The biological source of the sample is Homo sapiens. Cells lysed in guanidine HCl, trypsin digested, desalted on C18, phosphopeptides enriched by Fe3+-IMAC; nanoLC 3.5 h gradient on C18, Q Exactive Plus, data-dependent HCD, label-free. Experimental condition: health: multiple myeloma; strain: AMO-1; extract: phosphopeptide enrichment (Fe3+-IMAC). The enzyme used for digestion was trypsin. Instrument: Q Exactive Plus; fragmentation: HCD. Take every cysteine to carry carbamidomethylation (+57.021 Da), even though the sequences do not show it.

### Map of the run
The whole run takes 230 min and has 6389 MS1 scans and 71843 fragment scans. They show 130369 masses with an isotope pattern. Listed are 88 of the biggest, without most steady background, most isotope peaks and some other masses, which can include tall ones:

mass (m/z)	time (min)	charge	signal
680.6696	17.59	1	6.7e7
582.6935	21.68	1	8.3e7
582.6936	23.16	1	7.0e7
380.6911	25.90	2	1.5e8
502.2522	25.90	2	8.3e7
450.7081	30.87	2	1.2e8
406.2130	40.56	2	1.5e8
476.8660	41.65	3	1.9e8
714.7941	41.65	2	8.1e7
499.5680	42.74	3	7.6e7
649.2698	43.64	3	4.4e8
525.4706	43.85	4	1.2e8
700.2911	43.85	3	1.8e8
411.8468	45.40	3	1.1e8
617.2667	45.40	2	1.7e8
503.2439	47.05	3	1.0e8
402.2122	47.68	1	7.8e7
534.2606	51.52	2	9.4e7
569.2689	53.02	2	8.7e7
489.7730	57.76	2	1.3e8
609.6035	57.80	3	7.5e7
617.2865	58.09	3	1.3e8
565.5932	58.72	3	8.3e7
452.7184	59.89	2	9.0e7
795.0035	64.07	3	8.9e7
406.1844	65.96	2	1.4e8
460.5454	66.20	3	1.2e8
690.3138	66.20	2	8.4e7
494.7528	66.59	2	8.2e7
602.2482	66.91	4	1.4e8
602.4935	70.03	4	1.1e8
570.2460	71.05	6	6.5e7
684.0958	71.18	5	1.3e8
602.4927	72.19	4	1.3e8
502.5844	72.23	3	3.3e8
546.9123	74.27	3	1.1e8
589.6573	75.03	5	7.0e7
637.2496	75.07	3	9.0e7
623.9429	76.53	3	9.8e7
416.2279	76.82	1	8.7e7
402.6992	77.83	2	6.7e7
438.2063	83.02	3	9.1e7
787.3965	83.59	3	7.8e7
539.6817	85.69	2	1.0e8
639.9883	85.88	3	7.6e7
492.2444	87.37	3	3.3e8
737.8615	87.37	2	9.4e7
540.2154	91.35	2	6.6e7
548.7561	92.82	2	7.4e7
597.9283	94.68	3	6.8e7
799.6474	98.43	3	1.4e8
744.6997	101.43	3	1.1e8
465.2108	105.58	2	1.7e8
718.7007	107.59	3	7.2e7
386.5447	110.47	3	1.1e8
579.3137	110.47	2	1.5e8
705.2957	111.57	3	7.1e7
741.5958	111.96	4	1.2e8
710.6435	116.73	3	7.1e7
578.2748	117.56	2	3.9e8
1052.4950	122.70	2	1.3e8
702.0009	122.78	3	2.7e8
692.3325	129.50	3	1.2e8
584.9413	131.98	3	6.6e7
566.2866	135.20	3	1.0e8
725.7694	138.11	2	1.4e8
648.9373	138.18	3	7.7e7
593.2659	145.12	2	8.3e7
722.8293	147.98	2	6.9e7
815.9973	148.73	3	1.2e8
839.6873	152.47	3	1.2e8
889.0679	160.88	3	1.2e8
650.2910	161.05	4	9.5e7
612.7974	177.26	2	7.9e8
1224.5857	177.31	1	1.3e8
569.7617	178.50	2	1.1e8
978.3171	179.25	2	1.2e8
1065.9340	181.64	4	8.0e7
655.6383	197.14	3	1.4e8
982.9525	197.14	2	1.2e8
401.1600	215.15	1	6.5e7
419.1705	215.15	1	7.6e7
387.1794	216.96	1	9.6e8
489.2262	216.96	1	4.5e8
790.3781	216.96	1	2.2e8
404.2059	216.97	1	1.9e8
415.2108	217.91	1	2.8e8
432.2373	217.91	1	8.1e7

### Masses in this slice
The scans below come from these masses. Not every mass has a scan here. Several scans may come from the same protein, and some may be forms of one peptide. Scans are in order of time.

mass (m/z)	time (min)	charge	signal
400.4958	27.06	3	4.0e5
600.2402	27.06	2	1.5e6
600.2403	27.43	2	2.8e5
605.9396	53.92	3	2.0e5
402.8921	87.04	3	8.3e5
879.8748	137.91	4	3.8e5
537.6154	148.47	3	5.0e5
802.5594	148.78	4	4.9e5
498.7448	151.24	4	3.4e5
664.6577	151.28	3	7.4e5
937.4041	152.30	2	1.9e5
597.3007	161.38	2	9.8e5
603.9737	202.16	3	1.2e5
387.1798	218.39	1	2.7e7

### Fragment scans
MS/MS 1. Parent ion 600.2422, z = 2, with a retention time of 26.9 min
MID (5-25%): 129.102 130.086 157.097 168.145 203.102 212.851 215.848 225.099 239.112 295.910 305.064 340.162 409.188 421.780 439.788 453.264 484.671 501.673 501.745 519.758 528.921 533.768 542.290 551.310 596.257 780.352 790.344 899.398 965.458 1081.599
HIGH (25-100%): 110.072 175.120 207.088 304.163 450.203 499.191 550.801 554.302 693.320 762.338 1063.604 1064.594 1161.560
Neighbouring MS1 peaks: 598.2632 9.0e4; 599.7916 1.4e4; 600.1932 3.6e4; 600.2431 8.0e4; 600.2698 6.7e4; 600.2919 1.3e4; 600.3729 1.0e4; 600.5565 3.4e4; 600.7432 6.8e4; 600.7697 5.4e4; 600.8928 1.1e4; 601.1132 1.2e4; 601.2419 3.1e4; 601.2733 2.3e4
Fragment matches:
  175.120 y1+
  304.163 y2+
  693.320 y5+
  499.191 y7++
  203.102 b2+
  340.162 b3+
  762.338 y6-H3PO4+
  899.398 y7-H3PO4+
  450.203 y7-H3PO4++
  239.112 internal-TH
  305.064 internal-HS[Phospho]
  110.072 imm. H
Rank 1: TTHS[Phospho]PYEER [very strong, 99%]

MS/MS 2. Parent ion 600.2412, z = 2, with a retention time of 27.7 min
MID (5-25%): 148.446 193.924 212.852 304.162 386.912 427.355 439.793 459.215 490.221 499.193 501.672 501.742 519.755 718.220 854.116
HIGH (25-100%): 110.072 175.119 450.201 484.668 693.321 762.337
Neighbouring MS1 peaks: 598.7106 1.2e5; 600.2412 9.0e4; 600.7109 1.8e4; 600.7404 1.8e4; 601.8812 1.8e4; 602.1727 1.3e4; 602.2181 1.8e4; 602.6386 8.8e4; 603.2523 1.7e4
Same precursor as scan 1. Recurring here: scan 1's y1+, y2+, y5+ and y7++.
Fragment matches:
  175.119 y1+
  304.162 y2+
  693.321 y5+
  499.193 y7++
  762.337 y6-H3PO4+
  450.201 y7-H3PO4++
  110.072 imm. H
Rank 1: TTHS[Phospho]PYEER [very strong, 98%]

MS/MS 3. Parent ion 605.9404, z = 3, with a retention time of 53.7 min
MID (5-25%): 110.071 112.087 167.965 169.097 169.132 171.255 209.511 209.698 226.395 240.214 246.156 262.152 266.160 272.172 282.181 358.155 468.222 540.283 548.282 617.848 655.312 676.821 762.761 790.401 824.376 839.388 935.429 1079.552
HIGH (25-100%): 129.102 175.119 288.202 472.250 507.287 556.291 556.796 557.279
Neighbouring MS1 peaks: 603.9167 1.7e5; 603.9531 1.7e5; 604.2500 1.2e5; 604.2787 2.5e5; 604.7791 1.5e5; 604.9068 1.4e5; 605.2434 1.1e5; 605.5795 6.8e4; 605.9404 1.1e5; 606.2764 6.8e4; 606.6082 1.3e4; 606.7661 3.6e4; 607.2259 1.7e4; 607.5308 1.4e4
Fragment matches:
  175.119 y1+
  246.156 y2+
  472.250 y4+
  129.102 b2++
  655.312 y6-H3PO4+
  282.181 internal-PAI
  112.087 imm. R-NH3
Rank 1: KKEPAITS[Phospho]QNS[Phospho]PEAR [weak, 60%]; KKEPAIT[Phospho]SQNS[Phospho]PEAR [very weak, 30%]

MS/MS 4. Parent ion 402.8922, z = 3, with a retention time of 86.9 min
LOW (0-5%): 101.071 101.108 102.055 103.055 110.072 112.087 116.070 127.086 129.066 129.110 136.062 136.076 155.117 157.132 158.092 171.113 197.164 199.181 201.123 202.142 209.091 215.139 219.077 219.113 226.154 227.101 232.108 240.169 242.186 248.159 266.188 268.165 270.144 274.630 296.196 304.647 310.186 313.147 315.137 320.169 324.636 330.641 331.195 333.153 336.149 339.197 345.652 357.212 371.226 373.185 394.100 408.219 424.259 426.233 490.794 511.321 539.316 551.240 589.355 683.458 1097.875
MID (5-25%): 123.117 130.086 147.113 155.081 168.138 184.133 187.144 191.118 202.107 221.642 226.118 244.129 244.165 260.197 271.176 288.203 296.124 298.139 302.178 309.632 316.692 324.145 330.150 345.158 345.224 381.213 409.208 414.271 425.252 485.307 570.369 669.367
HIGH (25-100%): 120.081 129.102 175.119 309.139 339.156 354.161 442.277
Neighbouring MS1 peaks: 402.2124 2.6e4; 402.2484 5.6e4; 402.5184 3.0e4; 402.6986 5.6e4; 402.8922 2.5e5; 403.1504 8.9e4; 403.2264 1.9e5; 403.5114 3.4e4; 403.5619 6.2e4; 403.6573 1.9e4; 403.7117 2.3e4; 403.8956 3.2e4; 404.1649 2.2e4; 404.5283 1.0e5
Fragment matches:
  175.119 y1+
  288.203 y2+
  345.224 y3+
  442.277 y4+
  221.642 y4++
  570.369 y5+
  683.458 y6+
  244.129 b2+
  158.092 y1-NH3+
  271.176 y2-NH3+
  425.252 y4-NH3+
  490.794 y9-H3PO4++
  226.118 b2-H2O+
  227.101 b2-NH3+
  313.147 b3-H3PO4+
  394.100 b3-NH3+
  426.233 b4-H3PO4+
  539.316 b5-H3PO4+
  101.108 a1+
  268.165 internal-PGL
  112.087 imm. R-NH3
Rank 1: KDS[Phospho]LLKPGLR [very strong, 99%]

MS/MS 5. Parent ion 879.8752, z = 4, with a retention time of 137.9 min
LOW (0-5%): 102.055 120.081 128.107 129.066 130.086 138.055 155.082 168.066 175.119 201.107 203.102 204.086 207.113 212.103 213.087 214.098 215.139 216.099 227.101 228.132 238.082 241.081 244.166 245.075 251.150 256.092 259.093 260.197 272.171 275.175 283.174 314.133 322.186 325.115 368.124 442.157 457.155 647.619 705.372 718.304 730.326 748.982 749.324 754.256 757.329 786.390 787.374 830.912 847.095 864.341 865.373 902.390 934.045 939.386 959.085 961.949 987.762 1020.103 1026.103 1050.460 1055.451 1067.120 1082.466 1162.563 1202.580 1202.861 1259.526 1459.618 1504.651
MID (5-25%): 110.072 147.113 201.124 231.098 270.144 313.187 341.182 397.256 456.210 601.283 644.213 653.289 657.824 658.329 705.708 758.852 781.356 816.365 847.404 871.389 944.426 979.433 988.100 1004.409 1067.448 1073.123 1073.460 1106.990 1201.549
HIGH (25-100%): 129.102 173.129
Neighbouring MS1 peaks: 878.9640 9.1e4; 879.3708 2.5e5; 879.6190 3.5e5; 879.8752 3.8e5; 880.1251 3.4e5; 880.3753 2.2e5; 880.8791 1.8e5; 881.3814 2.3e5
Fragment matches:
  147.113 y1+
  260.197 y2+
  397.256 y3+
  944.426 y8+
  1073.460 y9+
  1201.549 y10+
  601.283 y10++
  657.824 y11++
  758.852 y13++
  816.365 y14++
  979.433 y17++
  653.289 y17+++
  1106.990 y20++
  871.389 y23+++
  987.762 y26+++
  1026.103 y27+++
  201.124 b2+
  368.124 b3+
  129.102 y1-H2O+
  130.086 y1-NH3+
  1055.451 y9-H2O+
  865.373 y15-NH3++
  270.144 b3-H3PO4+
  341.182 b4-H3PO4+
  456.210 b5-H3PO4+
  1459.618 b14-H3PO4+
  730.326 b14-H3PO4++
  173.129 a2+
  155.082 internal-PG
  212.103 internal-PN
  213.087 internal-DP
  251.150 internal-HI
  442.157 internal-PNDD
  644.213 internal-PNDDSD
  102.055 imm. E
  110.072 imm. H
  120.081 imm. F
  658.329 y11++ M+1
  988.100 y26+++ M+1
Rank 1: SIS[Phospho]ADSFDQRDPGTPNDDSDIKECNSADHIK via the M+2 peak [strong, 90%]; SISADS[Phospho]FDQRDPGTPNDDSDIKECNSADHIK via the M+2 peak [very weak, 5%]

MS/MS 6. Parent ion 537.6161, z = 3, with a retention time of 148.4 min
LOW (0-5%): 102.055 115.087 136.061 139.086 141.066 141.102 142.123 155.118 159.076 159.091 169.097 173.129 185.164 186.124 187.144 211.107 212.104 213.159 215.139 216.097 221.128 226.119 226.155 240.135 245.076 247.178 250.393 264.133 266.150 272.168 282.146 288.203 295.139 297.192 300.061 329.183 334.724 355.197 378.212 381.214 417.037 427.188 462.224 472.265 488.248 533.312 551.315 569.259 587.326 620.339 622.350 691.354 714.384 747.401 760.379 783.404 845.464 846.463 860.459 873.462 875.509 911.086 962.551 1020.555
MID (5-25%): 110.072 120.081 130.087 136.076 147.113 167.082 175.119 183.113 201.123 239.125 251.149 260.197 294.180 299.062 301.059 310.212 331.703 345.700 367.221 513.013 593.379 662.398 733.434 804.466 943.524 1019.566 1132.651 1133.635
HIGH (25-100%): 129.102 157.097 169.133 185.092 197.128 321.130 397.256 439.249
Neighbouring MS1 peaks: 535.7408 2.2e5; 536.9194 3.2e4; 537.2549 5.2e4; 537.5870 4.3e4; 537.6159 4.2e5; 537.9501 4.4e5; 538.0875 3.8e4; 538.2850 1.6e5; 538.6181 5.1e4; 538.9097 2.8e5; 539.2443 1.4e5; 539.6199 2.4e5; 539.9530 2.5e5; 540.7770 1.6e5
Fragment matches:
  147.113 y1+
  260.197 y2+
  397.256 y3+
  593.379 y5+
  297.192 y5++
  760.379 y6+
  185.092 b2+
  282.146 b3+
  381.214 b4+
  551.315 b6+
  129.102 y1-H2O+
  130.087 y1-NH3+
  662.398 y6-H3PO4+
  331.703 y6-H3PO4++
  733.434 y7-H3PO4+
  367.221 y7-H3PO4++
  804.466 y8-H3PO4+
  875.509 y9-H3PO4+
  962.551 y10-H3PO4+
  1019.566 y11-H3PO4+
  1132.651 y12-H3PO4+
  167.082 b2-H2O+
  264.133 b3-H2O+
  533.312 b6-H2O+
  620.339 b7-H2O+
  157.097 a2+
  216.097 internal-GSA
  294.180 internal-PPV
  310.212 internal-PVL
  329.183 internal-LGSA
  110.072 imm. H
Rank 1: SPPVLGSAAAS[Phospho]PVHLK [very strong, 99%]

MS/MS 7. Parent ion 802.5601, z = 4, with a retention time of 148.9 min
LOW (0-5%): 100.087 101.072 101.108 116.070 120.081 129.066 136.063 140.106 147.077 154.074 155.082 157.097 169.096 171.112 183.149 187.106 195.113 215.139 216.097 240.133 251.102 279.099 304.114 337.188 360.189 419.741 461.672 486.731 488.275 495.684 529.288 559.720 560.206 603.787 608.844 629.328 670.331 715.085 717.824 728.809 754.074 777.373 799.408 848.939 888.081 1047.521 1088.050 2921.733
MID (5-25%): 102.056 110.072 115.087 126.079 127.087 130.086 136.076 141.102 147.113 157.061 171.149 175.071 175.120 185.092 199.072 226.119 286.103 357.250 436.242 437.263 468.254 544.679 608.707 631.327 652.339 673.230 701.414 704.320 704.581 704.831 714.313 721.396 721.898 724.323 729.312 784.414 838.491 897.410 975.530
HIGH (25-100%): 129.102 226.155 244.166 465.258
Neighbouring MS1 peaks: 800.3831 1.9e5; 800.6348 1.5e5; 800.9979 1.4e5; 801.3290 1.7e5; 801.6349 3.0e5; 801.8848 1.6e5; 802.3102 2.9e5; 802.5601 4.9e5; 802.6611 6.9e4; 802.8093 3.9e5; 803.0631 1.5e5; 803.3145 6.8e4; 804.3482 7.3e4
Fragment matches: no ion series assigned
Rank 1: no confident match

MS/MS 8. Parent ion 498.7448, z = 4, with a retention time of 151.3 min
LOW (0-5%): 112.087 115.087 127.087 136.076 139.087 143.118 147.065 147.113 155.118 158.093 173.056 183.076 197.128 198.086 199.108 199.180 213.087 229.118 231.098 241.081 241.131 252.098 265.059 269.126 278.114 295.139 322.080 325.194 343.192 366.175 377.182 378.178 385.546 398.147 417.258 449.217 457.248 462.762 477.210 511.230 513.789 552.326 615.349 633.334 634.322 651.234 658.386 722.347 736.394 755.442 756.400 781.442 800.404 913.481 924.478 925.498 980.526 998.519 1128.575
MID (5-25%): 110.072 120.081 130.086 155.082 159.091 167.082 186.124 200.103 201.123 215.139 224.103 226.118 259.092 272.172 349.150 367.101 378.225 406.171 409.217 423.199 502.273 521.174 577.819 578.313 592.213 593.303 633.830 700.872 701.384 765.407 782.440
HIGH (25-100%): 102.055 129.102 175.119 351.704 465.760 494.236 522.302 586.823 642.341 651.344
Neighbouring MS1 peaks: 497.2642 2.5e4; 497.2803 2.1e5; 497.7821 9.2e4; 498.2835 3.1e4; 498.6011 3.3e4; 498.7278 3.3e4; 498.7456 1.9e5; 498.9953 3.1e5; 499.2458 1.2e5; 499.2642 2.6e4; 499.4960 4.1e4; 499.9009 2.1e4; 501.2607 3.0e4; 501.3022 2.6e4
Fragment matches:
  175.119 y1+
  417.258 y3+
  351.704 y5++
  409.217 y6++
  465.760 y7++
  522.302 y8++
  586.823 y9++
  651.344 y10++
  700.872 y11++
  736.394 y12++
  200.103 b2+
  367.101 b3+
  521.174 b5+
  592.213 b6+
  158.093 y1-NH3+
  343.192 y5-NH3++
  800.404 y6-NH3+
  913.481 y7-NH3+
  457.248 y7-NH3++
  513.789 y8-NH3++
  577.819 y9-H2O++
  578.313 y9-NH3++
  642.341 y10-H2O++
  756.400 y13-NH3++
  183.076 b2-NH3+
  269.126 b3-H3PO4+
  366.175 b4-H3PO4+
  423.199 b5-H3PO4+
  593.303 b7-H3PO4+
  722.347 b8-H3PO4+
  127.087 internal-PG-CO
  155.082 internal-PG
  201.123 internal-VE-CO
  226.118 internal-PGA
  229.118 internal-VE
  231.098 internal-EE-CO
  241.081 internal-EE-H2O
  259.092 internal-EE
  265.059 internal-S[Phospho]P
  322.080 internal-S[Phospho]PG
  102.055 imm. E
  112.087 imm. R-NH3
Rank 1: AQS[Phospho]PGAVEEILDRENKR [very strong, 99%]

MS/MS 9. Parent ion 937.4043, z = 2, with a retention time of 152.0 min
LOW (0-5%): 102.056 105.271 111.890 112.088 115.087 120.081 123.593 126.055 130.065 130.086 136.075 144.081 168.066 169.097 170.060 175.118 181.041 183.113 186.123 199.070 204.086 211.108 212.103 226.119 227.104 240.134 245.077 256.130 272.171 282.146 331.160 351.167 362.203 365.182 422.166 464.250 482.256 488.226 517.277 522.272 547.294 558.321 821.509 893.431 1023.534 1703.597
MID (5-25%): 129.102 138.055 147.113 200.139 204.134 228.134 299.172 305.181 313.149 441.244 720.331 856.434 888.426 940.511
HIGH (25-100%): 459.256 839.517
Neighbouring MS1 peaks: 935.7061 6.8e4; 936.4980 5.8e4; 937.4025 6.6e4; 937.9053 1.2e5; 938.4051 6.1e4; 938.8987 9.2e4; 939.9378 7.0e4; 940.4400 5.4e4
Fragment matches:
  147.113 y1+
  204.134 y2+
  305.181 y3+
  362.203 y4+
  459.256 y5+
  558.321 y6+
  940.511 y10+
  228.134 b2+
  299.172 b3+
  129.102 y1-H2O+
  130.086 y1-NH3+
  186.123 y2-H2O+
  441.244 y5-H2O+
  211.108 b2-NH3+
  282.146 b3-NH3+
  200.139 a2+
  256.130 internal-PGT
  313.149 internal-PGTG
Rank 1: NLAT[Phospho]SADT[Phospho]PPSTVPGTGK [weak, 55%]; NLATS[Phospho]ADT[Phospho]PPSTVPGTGK [weak, 40%]

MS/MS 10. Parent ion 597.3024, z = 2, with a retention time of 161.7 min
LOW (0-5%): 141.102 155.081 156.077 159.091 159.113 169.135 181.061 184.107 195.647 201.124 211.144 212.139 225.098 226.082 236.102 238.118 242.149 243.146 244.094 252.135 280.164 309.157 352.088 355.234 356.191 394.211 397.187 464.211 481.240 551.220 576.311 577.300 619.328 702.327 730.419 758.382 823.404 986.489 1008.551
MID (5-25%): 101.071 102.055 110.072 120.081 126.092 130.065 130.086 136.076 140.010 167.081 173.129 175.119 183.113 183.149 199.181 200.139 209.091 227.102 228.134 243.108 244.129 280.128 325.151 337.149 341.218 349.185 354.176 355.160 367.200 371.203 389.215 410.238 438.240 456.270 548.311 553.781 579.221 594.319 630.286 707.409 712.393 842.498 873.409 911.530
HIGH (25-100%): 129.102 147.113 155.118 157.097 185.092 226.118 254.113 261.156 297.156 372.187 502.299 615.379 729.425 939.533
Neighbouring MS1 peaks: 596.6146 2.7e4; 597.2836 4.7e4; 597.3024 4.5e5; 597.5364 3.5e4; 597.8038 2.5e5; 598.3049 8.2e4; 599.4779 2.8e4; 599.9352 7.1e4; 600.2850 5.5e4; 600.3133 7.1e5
Fragment matches:
  147.113 y1+
  261.156 y2+
  389.215 y3+
  502.299 y4+
  615.379 y5+
  729.425 y6+
  842.498 y7+
  553.781 y9++
  185.092 b2+
  352.088 b3+
  579.221 b5+
  129.102 y1-H2O+
  130.086 y1-NH3+
  243.146 y2-H2O+
  244.129 y2-NH3+
  371.203 y3-H2O+
  372.187 y3-NH3+
  712.393 y6-NH3+
  911.530 y8-H3PO4+
  456.270 y8-H3PO4++
  167.081 b2-H2O+
  254.113 b3-H3PO4+
  367.200 b4-H3PO4+
  481.240 b5-H3PO4+
  594.319 b6-H3PO4+
  707.409 b7-H3PO4+
  157.097 a2+
  551.220 a5+
  548.311 p-H3PO4++
  200.139 internal-LN-CO
  228.134 internal-LN
  242.149 internal-LQ
  243.108 internal-QN
  341.218 internal-LNL
  355.234 internal-LLQ
  356.191 internal-LQN
  101.071 imm. Q
Rank 1: SPS[Phospho]LNLLQNK [very strong, 99%]

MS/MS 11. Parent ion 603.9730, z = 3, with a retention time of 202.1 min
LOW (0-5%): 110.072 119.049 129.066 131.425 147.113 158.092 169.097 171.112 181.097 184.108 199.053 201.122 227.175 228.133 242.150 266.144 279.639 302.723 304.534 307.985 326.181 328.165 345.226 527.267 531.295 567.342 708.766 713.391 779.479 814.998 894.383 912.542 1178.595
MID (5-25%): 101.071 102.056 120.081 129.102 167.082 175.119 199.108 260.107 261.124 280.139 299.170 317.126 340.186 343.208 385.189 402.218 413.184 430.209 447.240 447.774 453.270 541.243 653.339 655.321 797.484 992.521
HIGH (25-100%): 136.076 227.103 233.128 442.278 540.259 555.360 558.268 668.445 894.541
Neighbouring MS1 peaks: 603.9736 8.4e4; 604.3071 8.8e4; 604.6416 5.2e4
Fragment matches:
  175.119 y1+
  540.259 y4+
  653.339 y5+
  992.521 y8+
  260.107 b2+
  317.126 b3+
  430.209 b4+
  558.268 b5+
  655.321 b6+
  158.092 y1-NH3+
  343.208 y3-H3PO4+
  442.278 y4-H3PO4+
  555.360 y5-H3PO4+
  668.445 y6-H3PO4+
  797.484 y7-H3PO4+
  894.541 y8-H3PO4+
  447.774 y8-H3PO4++
  413.184 b4-NH3+
  541.243 b5-NH3+
  101.071 a1+
  402.218 a4+
  171.112 internal-GL
  199.108 internal-PE-CO
  227.103 internal-PE
  227.175 internal-IL
  233.128 internal-PY-CO
  242.150 internal-LQ
  261.124 internal-PY
  299.170 internal-GLQ
  340.186 internal-PEI
  453.270 internal-PEIL
  713.391 internal-PYPEIL
  102.056 imm. E
  136.076 imm. Y
Rank 1: QMGLQPYPEILVVS[Phospho]R [very strong, 99%]

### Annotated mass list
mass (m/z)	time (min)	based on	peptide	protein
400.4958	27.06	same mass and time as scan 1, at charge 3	TTHS[Phospho]PYEER	RBM15B
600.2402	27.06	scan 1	TTHS[Phospho]PYEER	RBM15B
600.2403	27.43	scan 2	TTHS[Phospho]PYEER	RBM15B
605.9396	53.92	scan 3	KKEPAITS[Phospho]QNS[Phospho]PEAR (site uncertain)	TCEA1
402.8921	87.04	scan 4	KDS[Phospho]LLKPGLR	LRCH4
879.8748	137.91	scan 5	SIS[Phospho]ADSFDQRDPGTPNDDSDIKECNSADHIK via the M+2 peak (site uncertain)	BCL9
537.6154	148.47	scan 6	SPPVLGSAAAS[Phospho]PVHLK	BCL9
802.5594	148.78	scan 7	unassigned	-
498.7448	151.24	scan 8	AQS[Phospho]PGAVEEILDRENKR	BET1L
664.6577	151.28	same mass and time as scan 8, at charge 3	AQS[Phospho]PGAVEEILDRENKR	BET1L
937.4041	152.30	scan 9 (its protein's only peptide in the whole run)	NLAT[Phospho]SADT[Phospho]PPSTVPGTGK (site uncertain)	SMG1 (rests on one peptide)
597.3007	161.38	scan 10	SPS[Phospho]LNLLQNK	RIPK2
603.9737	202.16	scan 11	QMGLQPYPEILVVS[Phospho]R	RIPK2
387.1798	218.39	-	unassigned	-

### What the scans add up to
- Scans 5 and 6: 2 peptides of B-cell CLL/lymphoma 9 protein (BCL9, O00512). These scans cover residues 102-132 and 907-922 of its 1426 residues.
- Scans 10 and 11: 2 peptides of Receptor-interacting serine/threonine-protein kinase 2 (RIPK2, O43353). These scans cover residues 514-538 of its 540 residues.